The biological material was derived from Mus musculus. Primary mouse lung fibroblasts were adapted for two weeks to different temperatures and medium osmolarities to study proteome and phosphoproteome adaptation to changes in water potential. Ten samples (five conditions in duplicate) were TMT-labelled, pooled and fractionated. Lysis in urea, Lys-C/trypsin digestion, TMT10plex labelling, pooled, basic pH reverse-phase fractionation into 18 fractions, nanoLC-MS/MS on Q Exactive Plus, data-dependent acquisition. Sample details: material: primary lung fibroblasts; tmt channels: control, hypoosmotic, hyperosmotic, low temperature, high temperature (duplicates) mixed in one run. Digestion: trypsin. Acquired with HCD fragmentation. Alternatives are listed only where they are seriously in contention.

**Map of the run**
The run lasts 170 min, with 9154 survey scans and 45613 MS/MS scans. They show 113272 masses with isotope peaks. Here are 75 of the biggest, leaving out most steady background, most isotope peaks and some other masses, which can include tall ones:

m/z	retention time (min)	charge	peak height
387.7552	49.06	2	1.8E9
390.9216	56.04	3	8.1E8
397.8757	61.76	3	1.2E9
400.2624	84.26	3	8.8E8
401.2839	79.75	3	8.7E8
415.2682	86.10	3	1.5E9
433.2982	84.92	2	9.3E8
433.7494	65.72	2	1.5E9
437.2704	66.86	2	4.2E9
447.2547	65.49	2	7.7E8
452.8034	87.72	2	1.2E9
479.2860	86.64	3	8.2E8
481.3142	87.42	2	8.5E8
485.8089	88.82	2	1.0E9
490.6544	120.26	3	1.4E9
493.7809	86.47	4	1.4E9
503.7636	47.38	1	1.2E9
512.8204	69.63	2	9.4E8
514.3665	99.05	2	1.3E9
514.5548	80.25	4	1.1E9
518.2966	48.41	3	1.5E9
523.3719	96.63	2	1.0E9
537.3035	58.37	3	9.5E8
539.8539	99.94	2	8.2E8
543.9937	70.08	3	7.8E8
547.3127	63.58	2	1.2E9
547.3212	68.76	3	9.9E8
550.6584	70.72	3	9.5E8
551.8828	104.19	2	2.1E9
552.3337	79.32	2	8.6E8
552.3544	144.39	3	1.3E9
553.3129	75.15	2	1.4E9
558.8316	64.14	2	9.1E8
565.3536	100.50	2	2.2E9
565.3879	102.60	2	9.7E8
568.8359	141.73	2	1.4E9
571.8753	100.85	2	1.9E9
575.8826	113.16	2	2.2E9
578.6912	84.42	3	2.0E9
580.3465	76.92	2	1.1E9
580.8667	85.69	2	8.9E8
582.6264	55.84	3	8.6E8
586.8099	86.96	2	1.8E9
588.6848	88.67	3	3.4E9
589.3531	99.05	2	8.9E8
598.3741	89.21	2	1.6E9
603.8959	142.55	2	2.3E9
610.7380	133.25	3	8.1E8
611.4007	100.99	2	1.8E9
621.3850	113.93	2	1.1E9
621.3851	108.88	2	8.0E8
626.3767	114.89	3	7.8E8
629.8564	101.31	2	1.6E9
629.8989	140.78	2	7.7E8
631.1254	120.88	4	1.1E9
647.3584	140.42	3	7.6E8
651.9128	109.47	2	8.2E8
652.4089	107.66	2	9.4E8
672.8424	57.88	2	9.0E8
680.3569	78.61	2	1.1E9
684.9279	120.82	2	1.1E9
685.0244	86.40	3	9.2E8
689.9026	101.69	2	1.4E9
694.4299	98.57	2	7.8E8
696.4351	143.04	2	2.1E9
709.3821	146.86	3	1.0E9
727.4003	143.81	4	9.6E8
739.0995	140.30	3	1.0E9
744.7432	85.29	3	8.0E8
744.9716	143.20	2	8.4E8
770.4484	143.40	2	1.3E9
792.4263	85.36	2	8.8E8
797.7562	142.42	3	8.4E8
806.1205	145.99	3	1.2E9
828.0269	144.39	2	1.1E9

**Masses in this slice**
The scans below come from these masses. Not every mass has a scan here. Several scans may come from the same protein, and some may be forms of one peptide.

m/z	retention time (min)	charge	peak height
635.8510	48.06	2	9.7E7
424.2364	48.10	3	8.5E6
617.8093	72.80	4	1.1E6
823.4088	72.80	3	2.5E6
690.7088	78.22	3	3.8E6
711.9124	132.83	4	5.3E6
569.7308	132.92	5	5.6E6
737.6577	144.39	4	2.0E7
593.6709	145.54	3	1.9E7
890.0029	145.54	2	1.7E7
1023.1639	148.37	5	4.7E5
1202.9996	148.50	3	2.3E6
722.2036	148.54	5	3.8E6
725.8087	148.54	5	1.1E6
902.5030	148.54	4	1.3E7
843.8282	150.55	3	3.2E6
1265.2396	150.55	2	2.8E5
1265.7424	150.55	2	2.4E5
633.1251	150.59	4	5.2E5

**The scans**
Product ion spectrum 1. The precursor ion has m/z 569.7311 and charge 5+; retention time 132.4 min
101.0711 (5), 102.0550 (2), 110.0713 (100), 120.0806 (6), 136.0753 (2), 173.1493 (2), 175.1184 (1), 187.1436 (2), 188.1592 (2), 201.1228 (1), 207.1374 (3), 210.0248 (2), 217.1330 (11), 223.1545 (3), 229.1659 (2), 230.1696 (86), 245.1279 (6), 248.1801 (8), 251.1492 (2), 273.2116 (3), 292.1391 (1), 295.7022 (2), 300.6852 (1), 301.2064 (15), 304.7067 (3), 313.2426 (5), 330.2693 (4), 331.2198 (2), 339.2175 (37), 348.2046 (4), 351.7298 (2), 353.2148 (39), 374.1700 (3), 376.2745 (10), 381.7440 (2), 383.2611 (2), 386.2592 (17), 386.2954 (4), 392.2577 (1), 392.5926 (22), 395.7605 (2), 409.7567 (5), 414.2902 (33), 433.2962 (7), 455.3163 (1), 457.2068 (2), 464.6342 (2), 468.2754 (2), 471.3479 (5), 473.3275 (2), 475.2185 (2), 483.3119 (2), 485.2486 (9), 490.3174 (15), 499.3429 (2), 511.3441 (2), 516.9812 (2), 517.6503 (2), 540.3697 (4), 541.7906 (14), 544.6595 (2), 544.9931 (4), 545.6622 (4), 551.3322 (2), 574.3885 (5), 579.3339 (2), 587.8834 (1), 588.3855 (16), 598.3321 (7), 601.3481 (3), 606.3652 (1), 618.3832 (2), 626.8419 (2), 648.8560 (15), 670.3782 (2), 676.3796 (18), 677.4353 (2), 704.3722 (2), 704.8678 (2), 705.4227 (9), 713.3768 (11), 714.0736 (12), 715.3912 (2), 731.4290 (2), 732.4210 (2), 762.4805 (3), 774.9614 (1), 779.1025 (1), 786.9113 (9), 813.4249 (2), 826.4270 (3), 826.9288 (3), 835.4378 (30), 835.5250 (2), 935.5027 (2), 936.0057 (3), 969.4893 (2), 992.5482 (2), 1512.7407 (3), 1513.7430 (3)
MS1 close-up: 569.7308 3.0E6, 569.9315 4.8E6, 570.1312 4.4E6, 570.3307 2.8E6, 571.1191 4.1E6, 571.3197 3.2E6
Interpretation: unassigned

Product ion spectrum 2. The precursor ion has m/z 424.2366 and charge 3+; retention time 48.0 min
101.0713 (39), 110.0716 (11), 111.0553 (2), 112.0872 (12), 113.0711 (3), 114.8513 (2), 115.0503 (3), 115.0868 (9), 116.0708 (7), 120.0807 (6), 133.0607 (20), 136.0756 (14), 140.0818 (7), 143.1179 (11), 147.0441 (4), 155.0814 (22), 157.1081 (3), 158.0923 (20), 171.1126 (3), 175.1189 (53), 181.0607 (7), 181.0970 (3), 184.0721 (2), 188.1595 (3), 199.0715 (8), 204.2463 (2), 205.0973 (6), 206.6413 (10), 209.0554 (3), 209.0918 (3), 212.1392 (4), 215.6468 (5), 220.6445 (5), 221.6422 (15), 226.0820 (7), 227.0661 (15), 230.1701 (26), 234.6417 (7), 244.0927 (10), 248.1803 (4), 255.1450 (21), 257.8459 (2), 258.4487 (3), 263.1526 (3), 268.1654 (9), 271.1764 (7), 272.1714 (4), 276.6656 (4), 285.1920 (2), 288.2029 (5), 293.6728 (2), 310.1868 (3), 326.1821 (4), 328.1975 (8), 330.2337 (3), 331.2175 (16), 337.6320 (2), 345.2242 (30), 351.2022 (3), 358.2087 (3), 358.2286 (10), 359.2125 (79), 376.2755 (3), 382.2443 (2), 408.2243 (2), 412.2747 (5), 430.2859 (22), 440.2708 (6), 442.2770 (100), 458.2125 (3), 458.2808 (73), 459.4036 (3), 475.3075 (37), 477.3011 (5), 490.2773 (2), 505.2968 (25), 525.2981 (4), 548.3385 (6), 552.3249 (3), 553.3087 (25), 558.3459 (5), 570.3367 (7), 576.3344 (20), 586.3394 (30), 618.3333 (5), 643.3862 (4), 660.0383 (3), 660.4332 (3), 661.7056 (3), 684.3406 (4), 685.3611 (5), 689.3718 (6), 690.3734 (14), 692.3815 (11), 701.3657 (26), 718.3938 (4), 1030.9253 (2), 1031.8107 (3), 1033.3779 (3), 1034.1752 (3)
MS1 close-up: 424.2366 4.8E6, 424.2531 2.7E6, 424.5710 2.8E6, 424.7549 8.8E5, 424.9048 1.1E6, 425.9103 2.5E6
Interpretation: [TMT6plex]-EVQDQPGLR (0.99)
Source protein: GDH/6PGL endoplasmic bifunctional protein (H6pd, Q8CFX1)
Fragment assignments:
m/z 101.0713: imm Q
m/z 112.0872: imm R-NH3
m/z 143.1179: internal GL-CO
m/z 155.0814: internal PG
m/z 157.1081: y(1)-H2O
m/z 158.0923: y(1)-NH3
m/z 171.1126: internal GL
m/z 175.1189: y(1)
m/z 221.6422: y(4)²⁺
m/z 230.1701: tag ion
m/z 244.0927: internal QD
m/z 268.1654: internal PGL
m/z 271.1764: y(2)-NH3
m/z 288.2029: y(2)
m/z 328.1975: y(3)-NH3
m/z 331.2175: a(1)
m/z 345.2242: y(3)
m/z 359.2125: b(1)
m/z 430.2859: a(2)
m/z 440.2708: b(2)-H2O
m/z 442.2770: y(4)
m/z 458.2808: b(2)
m/z 553.3087: y(5)-NH3
m/z 558.3459: a(3)
m/z 570.3367: y(5)
m/z 586.3394: b(3)
m/z 684.3406: b(4)-NH3
m/z 685.3611: y(6)
m/z 701.3657: b(4)

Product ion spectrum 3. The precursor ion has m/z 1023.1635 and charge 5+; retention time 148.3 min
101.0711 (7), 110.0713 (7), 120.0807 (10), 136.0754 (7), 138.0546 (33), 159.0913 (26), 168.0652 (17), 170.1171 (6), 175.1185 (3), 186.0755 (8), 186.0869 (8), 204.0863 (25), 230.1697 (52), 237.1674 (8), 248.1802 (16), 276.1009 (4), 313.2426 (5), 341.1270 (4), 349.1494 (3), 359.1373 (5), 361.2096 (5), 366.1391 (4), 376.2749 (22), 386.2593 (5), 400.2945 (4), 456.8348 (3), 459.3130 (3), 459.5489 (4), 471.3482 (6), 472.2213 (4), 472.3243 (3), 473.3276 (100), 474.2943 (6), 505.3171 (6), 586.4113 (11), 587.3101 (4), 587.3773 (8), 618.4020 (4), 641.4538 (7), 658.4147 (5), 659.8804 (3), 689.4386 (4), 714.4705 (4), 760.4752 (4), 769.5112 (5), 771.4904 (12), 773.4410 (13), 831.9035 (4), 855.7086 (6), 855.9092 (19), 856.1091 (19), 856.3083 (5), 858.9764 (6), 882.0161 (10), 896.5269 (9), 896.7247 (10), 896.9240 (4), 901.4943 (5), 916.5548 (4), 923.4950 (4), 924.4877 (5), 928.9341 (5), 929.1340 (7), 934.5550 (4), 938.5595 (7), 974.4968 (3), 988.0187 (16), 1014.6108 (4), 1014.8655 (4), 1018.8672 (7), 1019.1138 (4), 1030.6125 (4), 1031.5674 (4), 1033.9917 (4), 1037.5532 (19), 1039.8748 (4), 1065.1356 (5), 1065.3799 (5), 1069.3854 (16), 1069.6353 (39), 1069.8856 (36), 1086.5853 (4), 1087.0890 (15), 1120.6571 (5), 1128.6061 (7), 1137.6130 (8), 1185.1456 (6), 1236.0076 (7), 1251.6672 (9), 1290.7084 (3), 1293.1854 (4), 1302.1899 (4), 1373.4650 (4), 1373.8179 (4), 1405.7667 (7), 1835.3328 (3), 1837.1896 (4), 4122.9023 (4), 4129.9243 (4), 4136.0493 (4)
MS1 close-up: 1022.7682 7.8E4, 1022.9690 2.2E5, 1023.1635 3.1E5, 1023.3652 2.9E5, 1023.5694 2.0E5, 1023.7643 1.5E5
Interpretation: [TMT6plex]-MLLADQGQSWK[TMT6plex]EEVVTIDTWM[Oxidation]QGLLK[TMT6plex]PTC[Carbamidomethyl]LYGQLPK[TMT6plex] isolated at M+2 (0.95)
Source protein: Glutathione S-transferase P 1 (Gstp1, P19157) (or a close relative)
Fragment assignments:
m/z 101.0711: imm Q
m/z 136.0754: imm Y
m/z 159.0913: imm W
m/z 186.0869: internal QG
m/z 230.1697: tag ion
m/z 237.1674: y(2)²⁺
m/z 276.1009: internal M[Oxidation]Q
m/z 341.1270: internal PTC[Carbamidomethyl]-H2O
m/z 349.1494: internal YGQ
m/z 359.1373: internal PTC[Carbamidomethyl]
m/z 361.2096: b(1)
m/z 376.2749: y(1)
m/z 471.3482: internal LK[TMT6plex]
m/z 472.2213: internal PTC[Carbamidomethyl]L
m/z 473.3276: y(2)
m/z 474.2943: b(2)
m/z 586.4113: y(3)
m/z 587.3773: b(3)
m/z 641.4538: internal GLLK[TMT6plex]
m/z 658.4147: b(4)
m/z 714.4705: y(4)
m/z 771.4904: y(5)
m/z 773.4410: b(5)
m/z 858.9764: b(11)²⁺
m/z 882.0161: y(11)²⁺
m/z 901.4943: b(6)
m/z 923.4950: b(12)²⁺
m/z 934.5550: y(6)
m/z 938.5595: y(12)²⁺
m/z 988.0187: b(13)²⁺
m/z 1014.6108: y(14)-H2O²⁺
m/z 1030.6125: y(7)-NH3
m/z 1037.5532: b(14)²⁺
m/z 1086.5853: b(8)
m/z 1087.0890: b(15)²⁺
m/z 1128.6061: b(16)-H2O²⁺
m/z 1137.6130: b(16)²⁺
m/z 1185.1456: b(17)-H2O²⁺
m/z 1251.6672: b(18)²⁺
m/z 1290.7084: y(9)-H2O
m/z 1293.1854: b(19)-H2O²⁺
m/z 1302.1899: b(19)²⁺
m/z 1405.7667: y(10)

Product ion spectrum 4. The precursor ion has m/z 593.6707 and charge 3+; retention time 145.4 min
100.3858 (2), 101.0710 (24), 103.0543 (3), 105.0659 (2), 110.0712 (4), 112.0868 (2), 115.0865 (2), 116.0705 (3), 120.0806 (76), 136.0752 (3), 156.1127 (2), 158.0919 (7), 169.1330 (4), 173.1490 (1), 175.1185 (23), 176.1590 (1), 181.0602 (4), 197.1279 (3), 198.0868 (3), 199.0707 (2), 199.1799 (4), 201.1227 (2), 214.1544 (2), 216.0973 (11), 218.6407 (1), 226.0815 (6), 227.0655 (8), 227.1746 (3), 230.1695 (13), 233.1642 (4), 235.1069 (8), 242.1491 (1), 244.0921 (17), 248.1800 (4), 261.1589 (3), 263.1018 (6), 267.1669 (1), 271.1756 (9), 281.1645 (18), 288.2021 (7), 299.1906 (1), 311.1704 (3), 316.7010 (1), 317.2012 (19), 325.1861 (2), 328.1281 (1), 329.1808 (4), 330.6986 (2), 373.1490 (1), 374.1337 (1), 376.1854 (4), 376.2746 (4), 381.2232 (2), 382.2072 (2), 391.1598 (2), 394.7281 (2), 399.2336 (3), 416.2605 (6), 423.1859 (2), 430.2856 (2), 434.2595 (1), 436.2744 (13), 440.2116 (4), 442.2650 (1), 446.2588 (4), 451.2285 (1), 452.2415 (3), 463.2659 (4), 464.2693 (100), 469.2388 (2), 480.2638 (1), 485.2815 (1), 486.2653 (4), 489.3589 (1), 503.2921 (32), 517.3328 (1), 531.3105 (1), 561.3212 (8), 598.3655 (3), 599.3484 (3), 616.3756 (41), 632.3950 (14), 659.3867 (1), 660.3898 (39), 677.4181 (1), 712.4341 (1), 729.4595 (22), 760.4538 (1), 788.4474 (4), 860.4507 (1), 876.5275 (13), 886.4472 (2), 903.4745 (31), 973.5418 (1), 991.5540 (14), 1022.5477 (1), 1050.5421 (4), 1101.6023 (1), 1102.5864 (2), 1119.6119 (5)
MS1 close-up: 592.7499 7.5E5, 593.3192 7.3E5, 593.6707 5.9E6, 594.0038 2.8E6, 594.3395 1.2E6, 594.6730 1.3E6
Interpretation: [TMT6plex]-SFPVQDFLLSQLR (0.99)
Source protein: Prolyl 3-hydroxylase 3 (P3h3, Q8CG70)
Fragment assignments:
m/z 101.0710: imm Q
m/z 112.0868: imm R-NH3
m/z 120.0806: imm F
m/z 158.0919: y(1)-NH3
m/z 169.1330: internal PV-CO
m/z 175.1185: y(1)
m/z 197.1279: internal PV
m/z 198.0868: internal SQ-H2O
m/z 199.1799: internal LL-CO
m/z 201.1227: internal LS
m/z 214.1544: internal QL-CO
m/z 216.0973: internal SQ
m/z 227.1746: internal LL
m/z 230.1695: tag ion
m/z 233.1642: internal FL-CO
m/z 235.1069: internal DF-CO
m/z 242.1491: internal QL
m/z 244.0921: internal QD
m/z 261.1589: internal FL
m/z 263.1018: internal DF
m/z 271.1756: y(2)-NH3
m/z 288.2021: y(2)
m/z 311.1704: internal LSQ-H2O
m/z 317.2012: b(1)
m/z 325.1861: internal PVQ
m/z 329.1808: internal LSQ
m/z 376.1854: internal DFL
m/z 391.1598: internal QDF
m/z 399.2336: y(3)-NH3
m/z 416.2605: y(3)
m/z 436.2744: a(2)
m/z 440.2116: internal PVQD
m/z 442.2650: internal LLSQ
m/z 446.2588: b(2)-H2O
m/z 464.2693: b(2)
m/z 485.2815: y(4)-H2O
m/z 486.2653: y(4)-NH3
m/z 503.2921: y(4)
m/z 561.3212: b(3)
m/z 598.3655: y(5)-H2O
m/z 599.3484: y(5)-NH3
m/z 616.3756: y(5)
m/z 632.3950: a(4)
m/z 660.3898: b(4)
m/z 712.4341: y(6)-NH3
m/z 729.4595: y(6)
m/z 760.4538: a(5)
m/z 788.4474: b(5)
m/z 876.5275: y(7)
m/z 886.4472: b(6)-NH3
m/z 903.4745: b(6)
m/z 973.5418: y(8)-H2O
m/z 991.5540: y(8)
m/z 1022.5477: a(7)
m/z 1050.5421: b(7)
m/z 1101.6023: y(9)-H2O
m/z 1102.5864: y(9)-NH3
m/z 1119.6119: y(9)

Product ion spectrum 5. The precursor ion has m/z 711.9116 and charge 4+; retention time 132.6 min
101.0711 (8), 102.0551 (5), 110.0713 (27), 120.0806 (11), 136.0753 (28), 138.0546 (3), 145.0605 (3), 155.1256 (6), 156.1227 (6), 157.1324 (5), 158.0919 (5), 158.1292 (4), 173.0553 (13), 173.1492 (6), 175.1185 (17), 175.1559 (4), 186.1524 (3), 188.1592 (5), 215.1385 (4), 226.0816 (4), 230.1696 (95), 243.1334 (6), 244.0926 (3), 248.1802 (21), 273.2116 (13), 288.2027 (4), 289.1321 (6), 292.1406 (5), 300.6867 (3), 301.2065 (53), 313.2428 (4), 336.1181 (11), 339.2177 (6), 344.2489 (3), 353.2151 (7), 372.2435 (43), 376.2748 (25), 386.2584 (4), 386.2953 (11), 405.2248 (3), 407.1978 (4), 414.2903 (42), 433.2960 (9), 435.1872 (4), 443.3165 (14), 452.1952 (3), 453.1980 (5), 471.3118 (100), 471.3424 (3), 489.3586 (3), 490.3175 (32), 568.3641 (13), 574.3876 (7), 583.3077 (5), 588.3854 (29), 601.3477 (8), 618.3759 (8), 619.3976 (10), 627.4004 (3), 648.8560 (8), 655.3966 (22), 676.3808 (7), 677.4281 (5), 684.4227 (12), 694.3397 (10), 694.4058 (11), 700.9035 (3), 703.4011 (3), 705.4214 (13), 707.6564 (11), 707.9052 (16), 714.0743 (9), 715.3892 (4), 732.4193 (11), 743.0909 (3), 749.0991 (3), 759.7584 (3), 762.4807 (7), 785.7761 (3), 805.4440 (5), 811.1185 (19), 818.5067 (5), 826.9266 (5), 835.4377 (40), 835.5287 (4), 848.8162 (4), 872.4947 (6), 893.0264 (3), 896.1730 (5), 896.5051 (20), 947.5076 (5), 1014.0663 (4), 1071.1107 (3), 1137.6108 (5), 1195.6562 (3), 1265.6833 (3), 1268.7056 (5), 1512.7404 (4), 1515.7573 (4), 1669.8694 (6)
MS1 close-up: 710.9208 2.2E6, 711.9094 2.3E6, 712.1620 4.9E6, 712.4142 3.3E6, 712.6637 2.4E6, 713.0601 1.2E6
Interpretation: no peptide assigned

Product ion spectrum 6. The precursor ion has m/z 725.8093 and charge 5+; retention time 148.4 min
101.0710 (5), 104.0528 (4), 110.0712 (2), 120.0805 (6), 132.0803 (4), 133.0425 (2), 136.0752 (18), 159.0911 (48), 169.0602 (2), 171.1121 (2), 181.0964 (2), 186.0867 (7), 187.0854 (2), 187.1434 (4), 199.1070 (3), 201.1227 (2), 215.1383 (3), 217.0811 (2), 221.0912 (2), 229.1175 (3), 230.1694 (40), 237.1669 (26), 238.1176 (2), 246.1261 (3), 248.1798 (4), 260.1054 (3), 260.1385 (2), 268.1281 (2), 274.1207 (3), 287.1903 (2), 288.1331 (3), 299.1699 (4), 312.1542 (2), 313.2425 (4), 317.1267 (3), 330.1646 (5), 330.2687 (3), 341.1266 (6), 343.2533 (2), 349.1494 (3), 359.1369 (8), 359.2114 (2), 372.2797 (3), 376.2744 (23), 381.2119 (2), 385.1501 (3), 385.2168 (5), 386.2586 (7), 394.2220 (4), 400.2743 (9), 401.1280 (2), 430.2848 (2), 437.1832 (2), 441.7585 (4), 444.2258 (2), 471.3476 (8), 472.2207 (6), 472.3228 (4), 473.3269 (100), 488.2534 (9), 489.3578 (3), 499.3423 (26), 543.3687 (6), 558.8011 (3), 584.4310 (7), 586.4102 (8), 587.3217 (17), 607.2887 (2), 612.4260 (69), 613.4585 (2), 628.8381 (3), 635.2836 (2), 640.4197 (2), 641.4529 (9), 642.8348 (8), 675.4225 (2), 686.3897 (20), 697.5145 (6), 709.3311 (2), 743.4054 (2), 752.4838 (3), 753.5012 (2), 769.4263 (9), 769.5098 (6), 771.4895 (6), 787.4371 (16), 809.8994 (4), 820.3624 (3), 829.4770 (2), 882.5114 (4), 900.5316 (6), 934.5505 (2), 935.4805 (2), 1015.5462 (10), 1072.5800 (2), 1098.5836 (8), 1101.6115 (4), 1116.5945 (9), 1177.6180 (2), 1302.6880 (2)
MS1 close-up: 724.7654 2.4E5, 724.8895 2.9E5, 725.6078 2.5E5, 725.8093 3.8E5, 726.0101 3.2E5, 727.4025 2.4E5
Interpretation: [TMT6plex]-EEVVTIDTWMQGLLK[TMT6plex]P[Oxidation]TC[Carbamidomethyl]LYGQLPK[TMT6plex] isolated at M+2 (0.80); or [TMT6plex]-EEVVTIDTWM[Oxidation]QGLLK[TMT6plex]PTC[Carbamidomethyl]LYGQLPK[TMT6plex] isolated at M+2 (0.05)
Same sequence; the site is what is uncertain.
Source protein: Glutathione S-transferase P 1 (Gstp1, P19157) (or a close relative)
Fragment assignments, assuming the first:
m/z 101.0710: imm Q
m/z 104.0528: imm M
m/z 133.0425: imm C(cam)
m/z 136.0752: imm Y
m/z 159.0911: imm W
m/z 171.1121: internal GL
m/z 186.0867: internal QG
m/z 187.1434: internal TI-CO
m/z 201.1227: internal VT
m/z 215.1383: internal TI
m/z 217.0811: internal DT
m/z 221.0912: internal YG
m/z 229.1175: internal EV
m/z 230.1694: tag ion
m/z 237.1669: y(2)²⁺
m/z 246.1261: internal C[Carbamidomethyl]L-CO
m/z 260.1054: internal MQ
m/z 260.1385: internal TW-CO
m/z 274.1207: internal C[Carbamidomethyl]L
m/z 288.1331: internal TW
m/z 299.1699: internal QGL
m/z 312.1542: internal TID-H2O
m/z 317.1267: internal MQG
m/z 330.1646: internal TID
m/z 349.1494: internal YGQ
m/z 359.2114: b(1)
m/z 376.2744: y(1)
m/z 437.1832: internal C[Carbamidomethyl]LY
m/z 471.3476: internal LK[TMT6plex]
m/z 473.3269: y(2)
m/z 488.2534: b(2)
m/z 584.4310: internal LLK[TMT6plex]
m/z 586.4102: y(3)
m/z 587.3217: b(3)
m/z 641.4529: internal GLLK[TMT6plex]
m/z 686.3897: b(4)
m/z 769.4263: b(5)-H2O
m/z 771.4895: y(5)
m/z 787.4371: b(5)
m/z 882.5114: b(6)-H2O
m/z 934.5505: y(6)
m/z 1015.5462: b(7)
m/z 1098.5836: b(8)-H2O
m/z 1101.6115: b(15)²⁺
m/z 1116.5945: b(8)

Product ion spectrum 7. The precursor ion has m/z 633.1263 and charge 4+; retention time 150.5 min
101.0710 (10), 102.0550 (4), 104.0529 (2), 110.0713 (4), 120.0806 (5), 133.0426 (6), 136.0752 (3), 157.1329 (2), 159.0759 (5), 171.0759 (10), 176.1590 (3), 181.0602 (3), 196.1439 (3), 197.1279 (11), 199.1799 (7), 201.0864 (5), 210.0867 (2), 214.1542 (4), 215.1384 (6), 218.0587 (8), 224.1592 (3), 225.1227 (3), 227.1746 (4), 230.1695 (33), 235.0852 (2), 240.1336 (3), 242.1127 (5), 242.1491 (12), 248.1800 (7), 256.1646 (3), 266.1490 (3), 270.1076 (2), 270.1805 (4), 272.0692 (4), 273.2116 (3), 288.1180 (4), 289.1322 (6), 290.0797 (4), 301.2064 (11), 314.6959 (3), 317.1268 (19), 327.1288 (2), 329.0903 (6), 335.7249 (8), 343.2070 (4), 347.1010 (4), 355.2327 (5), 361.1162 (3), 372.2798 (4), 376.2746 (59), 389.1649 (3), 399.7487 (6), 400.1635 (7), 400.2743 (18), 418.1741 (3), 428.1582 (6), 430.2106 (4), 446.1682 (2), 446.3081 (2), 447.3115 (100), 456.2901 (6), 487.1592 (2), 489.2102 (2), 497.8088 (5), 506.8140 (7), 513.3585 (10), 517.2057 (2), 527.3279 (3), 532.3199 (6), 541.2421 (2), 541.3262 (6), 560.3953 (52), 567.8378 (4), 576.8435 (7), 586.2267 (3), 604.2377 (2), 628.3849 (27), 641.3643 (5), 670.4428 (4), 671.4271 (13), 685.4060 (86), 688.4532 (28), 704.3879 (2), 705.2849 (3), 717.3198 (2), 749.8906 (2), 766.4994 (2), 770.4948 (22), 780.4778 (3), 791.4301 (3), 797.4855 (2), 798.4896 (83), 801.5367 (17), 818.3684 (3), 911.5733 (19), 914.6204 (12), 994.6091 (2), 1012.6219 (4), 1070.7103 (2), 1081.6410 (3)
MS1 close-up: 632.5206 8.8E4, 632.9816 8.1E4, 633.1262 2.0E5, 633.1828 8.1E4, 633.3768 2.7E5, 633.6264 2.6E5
Interpretation: [TMT6plex]-AVLDGLLTSAEC[Carbamidomethyl]GVLLQLAK[TMT6plex] (0.90)
Source protein: Prolyl 3-hydroxylase 3 (P3h3, Q8CG70)
Fragment assignments:
m/z 101.0710: imm Q
m/z 102.0550: imm E
m/z 133.0426: imm C(cam)
m/z 159.0759: internal SA
m/z 197.1279: internal LT-H2O
m/z 199.1799: internal LL-CO
m/z 201.0864: internal AE
m/z 214.1542: internal LQ-CO
m/z 215.1384: internal LT
m/z 218.0587: internal C[Carbamidomethyl]G
m/z 224.1592: y(2)²⁺
m/z 227.1746: internal LL
m/z 230.1695: tag ion
m/z 242.1491: internal LQ
m/z 270.1076: internal SAE-H2O
m/z 270.1805: internal GVL
m/z 272.0692: internal EC[Carbamidomethyl]-H2O
m/z 273.2116: a(1)
m/z 288.1180: internal SAE
m/z 290.0797: internal EC[Carbamidomethyl]
m/z 301.2064: b(1)
m/z 317.1268: internal C[Carbamidomethyl]GV
m/z 329.0903: internal EC[Carbamidomethyl]G-H2O
m/z 347.1010: internal EC[Carbamidomethyl]G
m/z 355.2327: internal LLQ
m/z 361.1162: internal AEC[Carbamidomethyl]
m/z 372.2798: a(2)
m/z 376.2746: y(1)
m/z 389.1649: internal TSAE
m/z 400.2743: b(2)
m/z 430.2106: internal C[Carbamidomethyl]GVL
m/z 446.1682: internal EC[Carbamidomethyl]GV
m/z 447.3115: y(2)
m/z 513.3585: b(3)
m/z 560.3953: y(3)
m/z 628.3849: b(4)
m/z 670.4428: y(4)-H2O
m/z 671.4271: y(4)-NH3
m/z 685.4060: b(5)
m/z 688.4532: y(4)
m/z 770.4948: a(6)
m/z 780.4778: b(6)-H2O
m/z 798.4896: b(6)
m/z 801.5367: y(5)
m/z 911.5733: b(7)
m/z 914.6204: y(6)
m/z 994.6091: b(8)-H2O
m/z 1012.6219: b(8)
m/z 1070.7103: y(8)
m/z 1081.6410: b(9)-H2O

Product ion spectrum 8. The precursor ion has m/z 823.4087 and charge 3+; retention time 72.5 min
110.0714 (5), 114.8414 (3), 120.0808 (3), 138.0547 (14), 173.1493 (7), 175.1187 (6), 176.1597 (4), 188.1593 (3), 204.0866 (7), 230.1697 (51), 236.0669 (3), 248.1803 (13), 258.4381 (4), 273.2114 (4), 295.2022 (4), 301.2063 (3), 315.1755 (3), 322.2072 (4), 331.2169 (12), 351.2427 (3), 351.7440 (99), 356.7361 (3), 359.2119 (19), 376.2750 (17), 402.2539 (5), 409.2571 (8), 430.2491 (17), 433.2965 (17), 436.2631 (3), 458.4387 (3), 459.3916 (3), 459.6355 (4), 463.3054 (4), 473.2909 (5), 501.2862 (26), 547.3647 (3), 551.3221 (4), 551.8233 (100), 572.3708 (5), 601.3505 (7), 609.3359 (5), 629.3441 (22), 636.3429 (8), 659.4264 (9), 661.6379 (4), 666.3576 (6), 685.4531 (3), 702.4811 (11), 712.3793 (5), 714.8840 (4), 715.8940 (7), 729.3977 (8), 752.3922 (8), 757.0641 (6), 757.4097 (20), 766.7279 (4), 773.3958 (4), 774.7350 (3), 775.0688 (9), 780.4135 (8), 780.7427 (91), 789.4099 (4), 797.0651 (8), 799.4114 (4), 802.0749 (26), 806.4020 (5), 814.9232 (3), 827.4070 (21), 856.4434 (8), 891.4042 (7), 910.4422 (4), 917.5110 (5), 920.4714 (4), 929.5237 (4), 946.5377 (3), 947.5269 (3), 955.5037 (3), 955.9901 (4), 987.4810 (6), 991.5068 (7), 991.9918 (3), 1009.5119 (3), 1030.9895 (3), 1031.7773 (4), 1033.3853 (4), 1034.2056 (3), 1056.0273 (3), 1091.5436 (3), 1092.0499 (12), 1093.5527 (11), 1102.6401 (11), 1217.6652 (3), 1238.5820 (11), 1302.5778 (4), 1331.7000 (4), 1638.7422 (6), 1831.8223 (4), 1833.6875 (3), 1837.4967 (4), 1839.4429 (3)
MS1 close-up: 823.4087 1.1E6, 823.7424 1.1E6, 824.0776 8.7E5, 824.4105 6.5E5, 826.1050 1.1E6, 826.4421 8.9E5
Interpretation: [TMT6plex]-EAAQM[Oxidation]DM[Oxidation]VNDGVEDLRGK[TMT6plex] (0.99)
Source protein: Glutathione S-transferase P 1 (Gstp1, P19157)
Fragment assignments:
m/z 230.1697: tag ion
m/z 295.2022: y(3)²⁺
m/z 331.2169: a(1)
m/z 351.7440: y(4)²⁺
m/z 359.2119: b(1)
m/z 376.2750: y(1)
m/z 402.2539: a(2)
m/z 409.2571: y(5)²⁺
m/z 430.2491: b(2)
m/z 433.2965: y(2)
m/z 473.2909: a(3)
m/z 501.2862: b(3)
m/z 551.8233: y(8)²⁺
m/z 572.3708: y(3)-NH3
m/z 601.3505: a(4)
m/z 609.3359: y(9)²⁺
m/z 629.3441: b(4)
m/z 666.3576: y(10)²⁺
m/z 685.4531: y(4)-NH3
m/z 702.4811: y(4)
m/z 712.3793: b(5)-CH4SO
m/z 715.8940: y(11)²⁺
m/z 757.4097: y(12)-CH4SO²⁺
m/z 789.4099: y(12)²⁺
m/z 802.0749: p-CH4SO³⁺
m/z 827.4070: b(6)-CH4SO
m/z 891.4042: b(6)
m/z 929.5237: y(6)-NH3
m/z 1102.6401: y(8)
m/z 1217.6652: y(9)
m/z 1302.5778: b(10)-CH4SO
m/z 1331.7000: y(10)

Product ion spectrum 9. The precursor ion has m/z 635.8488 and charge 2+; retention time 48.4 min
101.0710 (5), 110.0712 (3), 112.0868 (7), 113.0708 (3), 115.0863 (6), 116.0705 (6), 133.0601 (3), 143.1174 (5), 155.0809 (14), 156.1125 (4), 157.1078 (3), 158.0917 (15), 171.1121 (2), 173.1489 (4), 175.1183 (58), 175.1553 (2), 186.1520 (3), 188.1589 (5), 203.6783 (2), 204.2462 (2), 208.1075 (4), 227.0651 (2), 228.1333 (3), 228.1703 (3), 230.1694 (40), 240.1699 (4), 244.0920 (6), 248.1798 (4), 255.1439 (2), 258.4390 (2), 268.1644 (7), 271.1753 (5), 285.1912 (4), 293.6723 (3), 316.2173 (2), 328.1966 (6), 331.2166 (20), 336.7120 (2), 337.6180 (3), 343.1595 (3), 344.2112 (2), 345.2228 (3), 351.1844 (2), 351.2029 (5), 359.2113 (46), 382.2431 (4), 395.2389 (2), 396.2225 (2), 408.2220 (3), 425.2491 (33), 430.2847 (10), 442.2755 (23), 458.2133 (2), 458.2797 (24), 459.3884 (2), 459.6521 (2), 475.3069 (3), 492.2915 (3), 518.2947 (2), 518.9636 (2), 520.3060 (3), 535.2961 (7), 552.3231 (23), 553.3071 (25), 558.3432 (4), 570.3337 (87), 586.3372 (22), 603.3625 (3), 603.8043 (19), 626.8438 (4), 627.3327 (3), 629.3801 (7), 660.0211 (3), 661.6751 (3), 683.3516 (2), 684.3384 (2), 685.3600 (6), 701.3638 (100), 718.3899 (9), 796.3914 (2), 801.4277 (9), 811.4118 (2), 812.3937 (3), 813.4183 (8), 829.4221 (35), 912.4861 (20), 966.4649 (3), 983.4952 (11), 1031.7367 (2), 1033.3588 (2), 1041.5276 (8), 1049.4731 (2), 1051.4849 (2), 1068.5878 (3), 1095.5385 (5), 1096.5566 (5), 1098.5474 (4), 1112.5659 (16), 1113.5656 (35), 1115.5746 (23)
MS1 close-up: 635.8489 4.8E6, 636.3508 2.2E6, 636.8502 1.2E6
Same neutral mass as scan 2, at another charge and at about the same time. The peaks in common include that scan's b(2), b(3), b(4), y(1), y(3), y(4), y(5) and y(6).
Interpretation: [TMT6plex]-EVQDQPGLR (0.99)
Source protein: GDH/6PGL endoplasmic bifunctional protein (H6pd, Q8CFX1)
Fragment assignments:
m/z 101.0710: imm Q
m/z 112.0868: imm R-NH3
m/z 143.1174: internal GL-CO
m/z 155.0809: internal PG
m/z 157.1078: y(1)-H2O
m/z 158.0917: y(1)-NH3
m/z 171.1121: internal GL
m/z 175.1183: y(1)
m/z 228.1333: internal VQ
m/z 230.1694: tag ion
m/z 244.0920: internal QD
m/z 268.1644: internal PGL
m/z 271.1753: y(2)-NH3
m/z 328.1966: y(3)-NH3
m/z 331.2166: a(1)
m/z 343.1595: internal VQD
m/z 345.2228: y(3)
m/z 359.2113: b(1)
m/z 396.2225: internal QPGL
m/z 425.2491: y(4)-NH3
m/z 430.2847: a(2)
m/z 442.2755: y(4)
m/z 458.2797: b(2)
m/z 553.3071: y(5)-NH3
m/z 558.3432: a(3)
m/z 570.3337: y(5)
m/z 586.3372: b(3)
m/z 626.8438: p-H2O²⁺
m/z 627.3327: p-NH3²⁺
m/z 683.3516: b(4)-H2O
m/z 684.3384: b(4)-NH3
m/z 685.3600: y(6)
m/z 701.3638: b(4)
m/z 796.3914: y(7)-NH3
m/z 801.4277: a(5)
m/z 811.4118: b(5)-H2O
m/z 812.3937: b(5)-NH3
m/z 813.4183: y(7)
m/z 829.4221: b(5)
m/z 912.4861: y(8)
m/z 966.4649: b(7)-NH3
m/z 983.4952: b(7)

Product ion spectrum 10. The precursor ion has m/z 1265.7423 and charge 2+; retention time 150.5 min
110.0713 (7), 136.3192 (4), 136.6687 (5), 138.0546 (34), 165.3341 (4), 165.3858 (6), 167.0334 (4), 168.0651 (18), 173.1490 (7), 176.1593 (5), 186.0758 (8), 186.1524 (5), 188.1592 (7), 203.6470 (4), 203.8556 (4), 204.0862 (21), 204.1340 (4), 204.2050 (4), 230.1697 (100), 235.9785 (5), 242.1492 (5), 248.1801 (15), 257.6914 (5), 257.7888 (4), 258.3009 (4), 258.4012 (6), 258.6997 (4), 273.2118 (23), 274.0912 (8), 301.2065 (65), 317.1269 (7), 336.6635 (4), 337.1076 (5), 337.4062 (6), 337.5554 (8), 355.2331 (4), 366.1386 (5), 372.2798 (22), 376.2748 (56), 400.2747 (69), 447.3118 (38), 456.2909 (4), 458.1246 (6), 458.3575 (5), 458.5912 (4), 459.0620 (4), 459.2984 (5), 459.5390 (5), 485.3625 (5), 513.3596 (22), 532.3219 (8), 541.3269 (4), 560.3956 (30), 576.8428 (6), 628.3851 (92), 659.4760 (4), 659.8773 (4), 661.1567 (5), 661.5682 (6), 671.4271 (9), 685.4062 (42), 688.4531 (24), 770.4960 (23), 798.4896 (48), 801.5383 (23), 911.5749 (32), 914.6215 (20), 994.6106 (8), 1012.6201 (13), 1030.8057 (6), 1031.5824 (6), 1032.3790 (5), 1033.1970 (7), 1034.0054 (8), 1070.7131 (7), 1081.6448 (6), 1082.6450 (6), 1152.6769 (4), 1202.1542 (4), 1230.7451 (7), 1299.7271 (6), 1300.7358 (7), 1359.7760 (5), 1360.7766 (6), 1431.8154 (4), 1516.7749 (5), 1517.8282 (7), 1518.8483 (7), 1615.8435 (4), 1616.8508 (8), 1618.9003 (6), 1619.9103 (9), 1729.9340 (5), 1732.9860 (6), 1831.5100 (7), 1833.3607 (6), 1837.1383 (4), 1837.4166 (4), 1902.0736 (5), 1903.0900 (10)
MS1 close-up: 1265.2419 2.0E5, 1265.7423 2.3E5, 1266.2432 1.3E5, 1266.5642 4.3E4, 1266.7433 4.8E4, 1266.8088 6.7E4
Interpretation: [TMT6plex]-AVLDGLLTSAEC[Carbamidomethyl]GVLLQLAK[TMT6plex] isolated at M+1 (0.99)
Source protein: Prolyl 3-hydroxylase 3 (P3h3, Q8CG70)
Fragment assignments:
m/z 230.1697: tag ion
m/z 242.1492: internal LQ
m/z 273.2118: a(1)
m/z 301.2065: b(1)
m/z 317.1269: internal C[Carbamidomethyl]GV
m/z 355.2331: internal LLQ
m/z 372.2798: a(2)
m/z 376.2748: y(1)
m/z 400.2747: b(2)
m/z 447.3118: y(2)
m/z 485.3625: a(3)
m/z 513.3596: b(3)
m/z 560.3956: y(3)
m/z 628.3851: b(4)
m/z 671.4271: y(4)-NH3
m/z 685.4062: b(5)
m/z 688.4531: y(4)
m/z 770.4960: a(6)
m/z 798.4896: b(6)
m/z 801.5383: y(5)
m/z 911.5749: b(7)
m/z 914.6215: y(6)
m/z 994.6106: b(8)-H2O
m/z 1012.6201: b(8)
m/z 1070.7131: y(8)
m/z 1081.6448: b(9)-H2O
m/z 1082.6450: b(9)-H2O isotope
m/z 1152.6769: b(10)-H2O
m/z 1230.7451: y(9)
m/z 1299.7271: b(11)
m/z 1300.7358: b(11) isotope
m/z 1359.7760: y(10)
m/z 1360.7766: y(10) isotope
m/z 1516.7749: b(13)
m/z 1615.8435: b(14)
m/z 1616.8508: b(14) isotope
m/z 1618.9003: y(13)
m/z 1619.9103: y(13) isotope
m/z 1902.0736: y(16)
m/z 1903.0900: y(16) isotope

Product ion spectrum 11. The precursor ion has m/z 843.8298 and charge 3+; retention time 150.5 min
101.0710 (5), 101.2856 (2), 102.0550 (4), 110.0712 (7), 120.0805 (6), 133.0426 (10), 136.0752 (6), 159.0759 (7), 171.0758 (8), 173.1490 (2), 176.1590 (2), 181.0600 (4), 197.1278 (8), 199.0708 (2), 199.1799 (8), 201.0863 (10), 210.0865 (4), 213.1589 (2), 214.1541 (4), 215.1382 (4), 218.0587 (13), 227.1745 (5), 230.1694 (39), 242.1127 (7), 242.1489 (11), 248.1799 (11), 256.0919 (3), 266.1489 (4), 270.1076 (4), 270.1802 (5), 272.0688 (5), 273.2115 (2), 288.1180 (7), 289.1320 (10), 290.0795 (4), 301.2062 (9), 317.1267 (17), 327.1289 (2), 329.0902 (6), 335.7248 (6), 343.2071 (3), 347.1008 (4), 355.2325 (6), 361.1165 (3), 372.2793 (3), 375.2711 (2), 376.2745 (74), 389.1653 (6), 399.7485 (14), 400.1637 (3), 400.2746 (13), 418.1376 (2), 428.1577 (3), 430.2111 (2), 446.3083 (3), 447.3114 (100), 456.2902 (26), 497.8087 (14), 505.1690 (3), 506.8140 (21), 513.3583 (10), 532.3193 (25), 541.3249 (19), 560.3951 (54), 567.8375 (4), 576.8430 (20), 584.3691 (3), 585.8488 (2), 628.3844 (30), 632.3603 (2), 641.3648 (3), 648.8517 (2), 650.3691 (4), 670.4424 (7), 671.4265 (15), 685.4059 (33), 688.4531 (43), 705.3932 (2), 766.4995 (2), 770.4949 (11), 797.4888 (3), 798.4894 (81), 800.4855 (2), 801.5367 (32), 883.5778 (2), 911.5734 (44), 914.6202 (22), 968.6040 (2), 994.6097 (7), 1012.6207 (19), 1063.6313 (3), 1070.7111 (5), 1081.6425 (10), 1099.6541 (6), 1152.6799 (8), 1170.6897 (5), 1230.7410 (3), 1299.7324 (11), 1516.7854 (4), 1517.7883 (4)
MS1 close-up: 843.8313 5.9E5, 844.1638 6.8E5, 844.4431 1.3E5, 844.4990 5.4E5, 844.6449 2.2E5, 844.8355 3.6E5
Same neutral mass as scan 7, in a different charge state and at about the same time. Shared peaks include scan 7's b(8), y(1), y(2), y(3), y(4), y(5), y(6) and y(8).
Interpretation: [TMT6plex]-AVLDGLLTSAEC[Carbamidomethyl]GVLLQLAK[TMT6plex] (0.99)
Source protein: Prolyl 3-hydroxylase 3 (P3h3, Q8CG70)
Fragment assignments:
m/z 101.0710: imm Q
m/z 102.0550: imm E
m/z 133.0426: imm C(cam)
m/z 159.0759: internal SA
m/z 197.1278: internal LT-H2O
m/z 199.1799: internal LL-CO
m/z 201.0863: internal AE
m/z 213.1589: internal VL
m/z 214.1541: internal LQ-CO
m/z 215.1382: internal LT
m/z 218.0587: internal C[Carbamidomethyl]G
m/z 227.1745: internal LL
m/z 230.1694: tag ion
m/z 242.1489: internal LQ
m/z 270.1076: internal SAE-H2O
m/z 270.1802: internal GVL
m/z 272.0688: internal EC[Carbamidomethyl]-H2O
m/z 273.2115: a(1)
m/z 288.1180: internal SAE
m/z 290.0795: internal EC[Carbamidomethyl]
m/z 301.2062: b(1)
m/z 317.1267: internal C[Carbamidomethyl]GV
m/z 329.0902: internal EC[Carbamidomethyl]G-H2O
m/z 347.1008: internal EC[Carbamidomethyl]G
m/z 355.2325: internal LLQ
m/z 361.1165: internal AEC[Carbamidomethyl]
m/z 372.2793: a(2)
m/z 376.2745: y(1)
m/z 389.1653: internal TSAE
m/z 400.2746: b(2)
m/z 418.1376: internal AEC[Carbamidomethyl]G
m/z 430.2111: internal C[Carbamidomethyl]GVL
m/z 447.3114: y(2)
m/z 513.3583: b(3)
m/z 560.3951: y(3)
m/z 628.3844: b(4)
m/z 670.4424: y(4)-H2O
m/z 671.4265: y(4)-NH3
m/z 685.4059: b(5)
m/z 688.4531: y(4)
m/z 770.4949: a(6)
m/z 798.4894: b(6)
m/z 801.5367: y(5)
m/z 883.5778: a(7)
m/z 911.5734: b(7)
m/z 914.6202: y(6)
m/z 994.6097: b(8)-H2O
m/z 1012.6207: b(8)
m/z 1070.7111: y(8)
m/z 1081.6425: b(9)-H2O
m/z 1099.6541: b(9)
m/z 1152.6799: b(10)-H2O
m/z 1170.6897: b(10)
m/z 1230.7410: y(9)
m/z 1299.7324: b(11)
m/z 1516.7854: b(13)
m/z 1517.7883: b(13) isotope

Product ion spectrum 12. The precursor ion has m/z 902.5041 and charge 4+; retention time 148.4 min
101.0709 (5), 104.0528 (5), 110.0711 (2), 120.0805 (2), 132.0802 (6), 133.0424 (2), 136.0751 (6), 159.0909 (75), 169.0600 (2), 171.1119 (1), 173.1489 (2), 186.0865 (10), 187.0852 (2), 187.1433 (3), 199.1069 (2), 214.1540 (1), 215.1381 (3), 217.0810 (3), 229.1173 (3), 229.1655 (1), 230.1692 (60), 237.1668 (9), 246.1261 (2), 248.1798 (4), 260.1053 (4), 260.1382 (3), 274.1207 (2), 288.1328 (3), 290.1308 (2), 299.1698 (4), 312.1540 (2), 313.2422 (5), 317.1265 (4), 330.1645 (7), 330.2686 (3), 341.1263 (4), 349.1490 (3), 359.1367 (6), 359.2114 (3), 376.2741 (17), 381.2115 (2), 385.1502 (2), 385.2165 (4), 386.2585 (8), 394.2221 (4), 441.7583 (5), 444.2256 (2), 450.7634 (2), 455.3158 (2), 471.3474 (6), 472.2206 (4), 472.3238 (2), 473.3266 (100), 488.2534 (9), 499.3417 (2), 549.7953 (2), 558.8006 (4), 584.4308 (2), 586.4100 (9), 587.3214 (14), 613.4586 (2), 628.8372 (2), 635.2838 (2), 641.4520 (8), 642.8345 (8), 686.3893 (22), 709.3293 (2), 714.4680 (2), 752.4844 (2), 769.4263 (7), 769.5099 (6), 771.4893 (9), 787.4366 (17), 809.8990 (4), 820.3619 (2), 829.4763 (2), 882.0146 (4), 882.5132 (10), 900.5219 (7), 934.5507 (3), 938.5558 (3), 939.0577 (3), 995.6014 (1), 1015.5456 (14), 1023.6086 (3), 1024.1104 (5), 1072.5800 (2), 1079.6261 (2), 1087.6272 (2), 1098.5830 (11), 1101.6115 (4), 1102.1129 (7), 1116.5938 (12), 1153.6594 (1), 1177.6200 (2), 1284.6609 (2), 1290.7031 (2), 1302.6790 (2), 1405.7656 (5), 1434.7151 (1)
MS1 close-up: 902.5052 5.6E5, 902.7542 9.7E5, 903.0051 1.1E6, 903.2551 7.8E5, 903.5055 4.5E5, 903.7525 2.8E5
Interpretation: [TMT6plex]-EEVVTIDTWMQGLLK[TMT6plex]PTC[Carbamidomethyl]LYGQLPK[TMT6plex] (0.99)
Source protein: Glutathione S-transferase P 1 (Gstp1, P19157) (or a close relative)
Fragment assignments:
m/z 101.0709: imm Q
m/z 104.0528: imm M
m/z 133.0424: imm C(cam)
m/z 136.0751: imm Y
m/z 159.0909: imm W
m/z 171.1119: internal GL
m/z 186.0865: internal QG
m/z 187.1433: internal TI-CO
m/z 199.1069: internal PT
m/z 215.1381: internal TI
m/z 217.0810: internal DT
m/z 229.1173: internal EV
m/z 230.1692: tag ion
m/z 237.1668: y(2)²⁺
m/z 246.1261: internal C[Carbamidomethyl]L-CO
m/z 260.1053: internal MQ
m/z 260.1382: internal TW-CO
m/z 274.1207: internal C[Carbamidomethyl]L
m/z 288.1328: internal TW
m/z 299.1698: internal QGL
m/z 312.1540: internal TID-H2O
m/z 317.1265: internal MQG
m/z 330.1645: internal TID
m/z 341.1263: internal PTC[Carbamidomethyl]-H2O
m/z 349.1490: internal YGQ
m/z 359.1367: internal PTC[Carbamidomethyl]
m/z 359.2114: b(1)
m/z 376.2741: y(1)
m/z 455.3158: y(2)-H2O
m/z 471.3474: internal LK[TMT6plex]
m/z 472.2206: internal PTC[Carbamidomethyl]L
m/z 473.3266: y(2)
m/z 488.2534: b(2)
m/z 584.4308: internal LLK[TMT6plex]
m/z 586.4100: y(3)
m/z 587.3214: b(3)
m/z 635.2838: internal PTC[Carbamidomethyl]LY
m/z 641.4520: internal GLLK[TMT6plex]
m/z 686.3893: b(4)
m/z 714.4680: y(4)
m/z 769.4263: b(5)-H2O
m/z 771.4893: y(5)
m/z 787.4366: b(5)
m/z 882.0146: y(11)²⁺
m/z 882.5132: b(6)-H2O
m/z 900.5219: b(6)
m/z 934.5507: y(6)
m/z 938.5558: y(12)²⁺
m/z 939.0577: y(12)²⁺ isotope
m/z 1015.5456: b(7)
m/z 1023.6086: y(14)²⁺
m/z 1024.1104: y(14)²⁺ isotope
m/z 1098.5830: b(8)-H2O
m/z 1101.6115: b(15)²⁺
m/z 1102.1129: b(15)²⁺ isotope
m/z 1116.5938: b(8)
m/z 1284.6609: b(9)-H2O
m/z 1290.7031: y(9)-H2O
m/z 1302.6790: b(9)
m/z 1405.7656: y(10)

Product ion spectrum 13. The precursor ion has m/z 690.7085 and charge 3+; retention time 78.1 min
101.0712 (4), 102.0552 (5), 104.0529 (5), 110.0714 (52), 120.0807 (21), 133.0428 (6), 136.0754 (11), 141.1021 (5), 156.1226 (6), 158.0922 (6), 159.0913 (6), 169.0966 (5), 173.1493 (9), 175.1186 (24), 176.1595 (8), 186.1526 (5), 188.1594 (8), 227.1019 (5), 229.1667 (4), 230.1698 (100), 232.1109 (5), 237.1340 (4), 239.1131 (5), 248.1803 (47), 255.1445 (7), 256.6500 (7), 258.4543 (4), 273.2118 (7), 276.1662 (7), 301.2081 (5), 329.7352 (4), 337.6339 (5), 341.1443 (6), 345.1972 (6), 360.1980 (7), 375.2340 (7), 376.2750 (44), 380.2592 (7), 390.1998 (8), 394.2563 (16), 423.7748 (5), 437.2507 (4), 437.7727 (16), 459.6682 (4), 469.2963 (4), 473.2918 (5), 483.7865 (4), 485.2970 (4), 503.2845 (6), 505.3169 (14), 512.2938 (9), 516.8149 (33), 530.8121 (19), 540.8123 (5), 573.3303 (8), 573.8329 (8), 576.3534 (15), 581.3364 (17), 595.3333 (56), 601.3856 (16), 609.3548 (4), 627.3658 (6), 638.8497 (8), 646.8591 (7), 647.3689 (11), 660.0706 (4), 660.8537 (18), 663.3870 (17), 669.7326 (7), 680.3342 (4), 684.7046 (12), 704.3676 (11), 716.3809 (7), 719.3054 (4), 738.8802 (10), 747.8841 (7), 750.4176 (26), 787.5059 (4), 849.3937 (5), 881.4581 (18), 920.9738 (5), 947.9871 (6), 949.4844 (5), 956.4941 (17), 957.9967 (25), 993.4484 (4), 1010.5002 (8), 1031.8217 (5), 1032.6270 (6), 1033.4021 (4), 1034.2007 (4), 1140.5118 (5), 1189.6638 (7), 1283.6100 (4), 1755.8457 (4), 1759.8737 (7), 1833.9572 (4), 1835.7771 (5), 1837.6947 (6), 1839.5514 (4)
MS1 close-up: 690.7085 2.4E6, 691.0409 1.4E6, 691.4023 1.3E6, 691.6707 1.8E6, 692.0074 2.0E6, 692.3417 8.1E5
Interpretation: [TMT6plex]-AK[TMT6plex]ESWEMSSAEK[TMT6plex] (0.99)
Source protein: Peptidyl-prolyl cis-trans isomerase FKBP4 (Fkbp4, P30416)
Fragment assignments:
m/z 102.0552: imm E
m/z 104.0529: imm M
m/z 159.0913: imm W
m/z 230.1698: tag ion
m/z 273.2118: a(1)
m/z 301.2081: b(1)
m/z 329.7352: b(2)²⁺
m/z 376.2750: y(1)
m/z 394.2563: b(3)²⁺
m/z 437.7727: b(4)²⁺
m/z 505.3169: y(2)
m/z 530.8121: b(5)²⁺
m/z 576.3534: y(3)
m/z 595.3333: b(6)²⁺
m/z 660.8537: b(7)²⁺
m/z 663.3870: y(4)
m/z 684.7046: p-H2O³⁺
m/z 704.3676: b(8)²⁺
m/z 738.8802: b(9)-H2O²⁺
m/z 747.8841: b(9)²⁺
m/z 750.4176: y(5)
m/z 787.5059: b(3)
m/z 881.4581: y(6)
m/z 1010.5002: y(7)
m/z 1189.6638: b(6)
m/z 1283.6100: y(9)

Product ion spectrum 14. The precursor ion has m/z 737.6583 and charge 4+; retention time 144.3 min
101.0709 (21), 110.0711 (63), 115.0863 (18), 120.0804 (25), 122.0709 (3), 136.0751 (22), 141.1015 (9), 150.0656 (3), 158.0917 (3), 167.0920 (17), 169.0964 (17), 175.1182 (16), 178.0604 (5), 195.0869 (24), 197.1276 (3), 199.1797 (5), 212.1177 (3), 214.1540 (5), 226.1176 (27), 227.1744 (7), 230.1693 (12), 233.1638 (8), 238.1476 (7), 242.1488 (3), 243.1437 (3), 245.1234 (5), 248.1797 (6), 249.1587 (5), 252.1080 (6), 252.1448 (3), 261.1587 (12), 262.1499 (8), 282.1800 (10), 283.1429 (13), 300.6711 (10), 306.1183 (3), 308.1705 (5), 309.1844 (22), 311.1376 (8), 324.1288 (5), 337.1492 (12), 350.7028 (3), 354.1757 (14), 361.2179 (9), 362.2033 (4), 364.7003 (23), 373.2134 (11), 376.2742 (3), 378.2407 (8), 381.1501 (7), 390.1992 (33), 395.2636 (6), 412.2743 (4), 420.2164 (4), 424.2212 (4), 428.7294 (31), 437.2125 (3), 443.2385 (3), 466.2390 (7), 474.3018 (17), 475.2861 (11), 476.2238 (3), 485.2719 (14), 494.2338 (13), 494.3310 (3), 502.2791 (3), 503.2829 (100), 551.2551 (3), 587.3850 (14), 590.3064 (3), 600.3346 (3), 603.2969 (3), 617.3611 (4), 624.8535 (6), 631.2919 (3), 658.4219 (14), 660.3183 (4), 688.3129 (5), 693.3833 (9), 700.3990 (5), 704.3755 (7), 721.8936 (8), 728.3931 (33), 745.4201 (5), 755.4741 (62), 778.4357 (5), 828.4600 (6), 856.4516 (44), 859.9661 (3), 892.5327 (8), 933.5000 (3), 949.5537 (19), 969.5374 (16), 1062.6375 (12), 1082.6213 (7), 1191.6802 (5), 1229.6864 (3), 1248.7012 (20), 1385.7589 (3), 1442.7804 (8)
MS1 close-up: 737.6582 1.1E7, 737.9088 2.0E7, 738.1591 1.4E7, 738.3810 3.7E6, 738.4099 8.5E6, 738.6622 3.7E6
Interpretation: [TMT6plex]-C[Carbamidomethyl]LPQQIIFYIGHGELGHPAILVSR (0.99)
Source protein: GDH/6PGL endoplasmic bifunctional protein (H6pd, Q8CFX1)
Fragment assignments:
m/z 101.0709: imm Q
m/z 110.0711: imm H
m/z 120.0804: imm F
m/z 136.0751: imm Y
m/z 141.1015: internal PA-CO
m/z 158.0917: y(1)-NH3
m/z 167.0920: internal GH-CO
m/z 169.0964: internal PA
m/z 175.1182: y(1)
m/z 195.0869: internal GH
m/z 199.1797: internal II-CO
m/z 214.1540: internal QI-CO
m/z 226.1176: internal PQ
m/z 227.1744: internal II
m/z 230.1693: tag ion
m/z 233.1638: internal IF-CO
m/z 242.1488: internal QI
m/z 245.1234: y(2)-NH3
m/z 252.1080: internal GHG
m/z 261.1587: internal IF
m/z 262.1499: y(2)
m/z 282.1800: internal PAI
m/z 283.1429: internal FY-CO
m/z 306.1183: internal HGE-H2O
m/z 308.1705: internal IGH
m/z 311.1376: internal FY
m/z 324.1288: internal HGE
m/z 354.1757: internal PQQ
m/z 361.2179: y(3)
m/z 362.2033: a(1)
m/z 378.2407: y(7)²⁺
m/z 381.1501: internal GHGE
m/z 390.1992: b(1)
m/z 395.2636: internal PAIL
m/z 424.2212: internal IFY
m/z 437.2125: internal HGEL
m/z 474.3018: y(4)
m/z 485.2719: b(2)-H2O
m/z 494.3310: internal PAILV
m/z 503.2829: b(2)
m/z 587.3850: y(5)
m/z 600.3346: b(3)
m/z 624.8535: y(12)²⁺
m/z 658.4219: y(6)
m/z 693.3833: y(13)²⁺
m/z 700.3990: a(4)
m/z 721.8936: y(14)²⁺
m/z 728.3931: b(4)
m/z 755.4741: y(7)
m/z 778.4357: y(15)²⁺
m/z 828.4600: a(5)
m/z 856.4516: b(5)
m/z 859.9661: y(16)²⁺
m/z 892.5327: y(8)
m/z 933.5000: y(17)²⁺
m/z 949.5537: y(9)
m/z 969.5374: b(6)
m/z 1062.6375: y(10)
m/z 1082.6213: b(7)
m/z 1191.6802: y(11)
m/z 1229.6864: b(8)
m/z 1248.7012: y(12)
m/z 1385.7589: y(13)
m/z 1442.7804: y(14)

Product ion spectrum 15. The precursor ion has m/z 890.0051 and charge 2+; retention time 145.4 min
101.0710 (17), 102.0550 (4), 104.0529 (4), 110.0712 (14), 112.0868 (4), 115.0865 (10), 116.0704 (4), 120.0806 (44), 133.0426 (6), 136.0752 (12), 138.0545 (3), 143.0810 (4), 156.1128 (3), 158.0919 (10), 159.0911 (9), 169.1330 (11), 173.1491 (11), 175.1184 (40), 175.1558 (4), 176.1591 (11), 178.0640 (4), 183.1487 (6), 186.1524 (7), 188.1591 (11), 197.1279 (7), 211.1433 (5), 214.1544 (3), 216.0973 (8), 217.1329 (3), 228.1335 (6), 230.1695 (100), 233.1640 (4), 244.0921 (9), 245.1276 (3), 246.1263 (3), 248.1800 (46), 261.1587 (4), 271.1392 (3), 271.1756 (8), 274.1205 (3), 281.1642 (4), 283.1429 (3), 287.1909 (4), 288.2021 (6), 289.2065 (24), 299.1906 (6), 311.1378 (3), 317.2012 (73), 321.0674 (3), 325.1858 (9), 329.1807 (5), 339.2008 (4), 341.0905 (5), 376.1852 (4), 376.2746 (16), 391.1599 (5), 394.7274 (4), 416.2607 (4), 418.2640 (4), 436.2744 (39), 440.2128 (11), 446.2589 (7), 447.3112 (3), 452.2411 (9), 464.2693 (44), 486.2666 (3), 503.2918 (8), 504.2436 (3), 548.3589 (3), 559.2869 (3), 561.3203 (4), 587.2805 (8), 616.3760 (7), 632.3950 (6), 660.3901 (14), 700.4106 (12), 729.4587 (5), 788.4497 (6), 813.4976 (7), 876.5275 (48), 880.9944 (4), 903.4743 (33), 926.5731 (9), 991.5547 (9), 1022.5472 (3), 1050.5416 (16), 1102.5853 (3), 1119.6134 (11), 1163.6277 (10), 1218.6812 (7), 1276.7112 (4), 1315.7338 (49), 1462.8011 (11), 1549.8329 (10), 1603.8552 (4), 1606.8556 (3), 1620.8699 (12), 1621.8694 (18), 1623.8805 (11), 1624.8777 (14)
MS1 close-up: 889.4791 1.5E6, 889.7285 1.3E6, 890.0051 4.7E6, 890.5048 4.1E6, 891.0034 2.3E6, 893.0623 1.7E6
The same neutral mass as scan 4, at another charge and at about the same time. The peaks in common include that scan's y(2), y(3), y(4), y(5), y(6), y(7), y(8) and y(9).
Interpretation: [TMT6plex]-SFPVQDFLLSQLR (0.99)
Source protein: Prolyl 3-hydroxylase 3 (P3h3, Q8CG70)
Fragment assignments:
m/z 101.0710: imm Q
m/z 112.0868: imm R-NH3
m/z 120.0806: imm F
m/z 158.0919: y(1)-NH3
m/z 169.1330: internal PV-CO
m/z 175.1184: y(1)
m/z 197.1279: internal PV
m/z 216.0973: internal SQ
m/z 217.1329: internal FP-CO
m/z 228.1335: internal VQ
m/z 230.1695: tag ion
m/z 233.1640: internal FL-CO
m/z 244.0921: internal QD
m/z 245.1276: internal FP
m/z 261.1587: internal FL
m/z 271.1756: y(2)-NH3
m/z 288.2021: y(2)
m/z 289.2065: a(1)
m/z 317.2012: b(1)
m/z 325.1858: internal PVQ
m/z 329.1807: internal LSQ
m/z 376.1852: internal DFL
m/z 391.1599: internal QDF
m/z 416.2607: y(3)
m/z 436.2744: a(2)
m/z 440.2128: internal PVQD
m/z 446.2589: b(2)-H2O
m/z 464.2693: b(2)
m/z 486.2666: y(4)-NH3
m/z 503.2918: y(4)
m/z 504.2436: internal QDFL
m/z 561.3203: b(3)
m/z 587.2805: internal PVQDF
m/z 616.3760: y(5)
m/z 632.3950: a(4)
m/z 660.3901: b(4)
m/z 729.4587: y(6)
m/z 788.4497: b(5)
m/z 876.5275: y(7)
m/z 880.9944: p-H2O²⁺
m/z 903.4743: b(6)
m/z 991.5547: y(8)
m/z 1022.5472: a(7)
m/z 1050.5416: b(7)
m/z 1102.5853: y(9)-NH3
m/z 1119.6134: y(9)
m/z 1163.6277: b(8)
m/z 1218.6812: y(10)
m/z 1276.7112: b(9)
m/z 1315.7338: y(11)
m/z 1462.8011: y(12)

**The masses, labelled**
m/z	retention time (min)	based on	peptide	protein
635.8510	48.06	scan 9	[TMT6plex]-EVQDQPGLR	H6pd
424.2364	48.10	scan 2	[TMT6plex]-EVQDQPGLR	H6pd
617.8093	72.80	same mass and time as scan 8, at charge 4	[TMT6plex]-EAAQM[Oxidation]DM[Oxidation]VNDGVEDLRGK[TMT6plex]	Gstp1
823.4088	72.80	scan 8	[TMT6plex]-EAAQM[Oxidation]DM[Oxidation]VNDGVEDLRGK[TMT6plex]	Gstp1
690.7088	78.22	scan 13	[TMT6plex]-AK[TMT6plex]ESWEMSSAEK[TMT6plex]	Fkbp4
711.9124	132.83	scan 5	unassigned	-
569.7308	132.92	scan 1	unassigned	-
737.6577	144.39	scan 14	[TMT6plex]-C[Carbamidomethyl]LPQQIIFYIGHGELGHPAILVSR	H6pd
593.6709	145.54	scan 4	[TMT6plex]-SFPVQDFLLSQLR	P3h3
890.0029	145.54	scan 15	[TMT6plex]-SFPVQDFLLSQLR	P3h3
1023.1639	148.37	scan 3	[TMT6plex]-MLLADQGQSWK[TMT6plex]EEVVTIDTWM[Oxidation]QGLLK[TMT6plex]PTC[Carbamidomethyl]LYGQLPK[TMT6plex] isolated at M+2	Gstp1 (or a close relative)
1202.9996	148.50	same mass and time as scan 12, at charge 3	[TMT6plex]-EEVVTIDTWMQGLLK[TMT6plex]PTC[Carbamidomethyl]LYGQLPK[TMT6plex]	Gstp1 (or a close relative)
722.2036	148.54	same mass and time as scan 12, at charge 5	[TMT6plex]-EEVVTIDTWMQGLLK[TMT6plex]PTC[Carbamidomethyl]LYGQLPK[TMT6plex]	Gstp1 (or a close relative)
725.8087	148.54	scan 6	[TMT6plex]-EEVVTIDTWMQGLLK[TMT6plex]P[Oxidation]TC[Carbamidomethyl]LYGQLPK[TMT6plex] isolated at M+2 (site uncertain)	Gstp1 (or a close relative)
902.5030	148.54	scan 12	[TMT6plex]-EEVVTIDTWMQGLLK[TMT6plex]PTC[Carbamidomethyl]LYGQLPK[TMT6plex]	Gstp1 (or a close relative)
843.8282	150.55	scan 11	[TMT6plex]-AVLDGLLTSAEC[Carbamidomethyl]GVLLQLAK[TMT6plex]	P3h3
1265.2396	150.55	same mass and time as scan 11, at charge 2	[TMT6plex]-AVLDGLLTSAEC[Carbamidomethyl]GVLLQLAK[TMT6plex]	P3h3
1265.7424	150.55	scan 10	[TMT6plex]-AVLDGLLTSAEC[Carbamidomethyl]GVLLQLAK[TMT6plex] isolated at M+1	P3h3
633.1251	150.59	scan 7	[TMT6plex]-AVLDGLLTSAEC[Carbamidomethyl]GVLLQLAK[TMT6plex]	P3h3

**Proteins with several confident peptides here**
- Scans 2, 9 and 14: 2 peptides of GDH/6PGL endoplasmic bifunctional protein (H6pd, Q8CFX1). These scans cover residues 390-413 and 427-435 of its 789 residues.
- Scans 3, 6, 8 and 12: 3 peptides of Glutathione S-transferase P 1 (Gstp1, P19157). These scans cover residues 20-55 and 86-103 of its 210 residues. 2 of the peptides could also come from a close relative.
- Scans 4, 7, 10, 11 and 15: 2 peptides of Prolyl 3-hydroxylase 3 (P3h3, Q8CG70). These scans cover residues 304-316 and 463-482 of its 732 residues.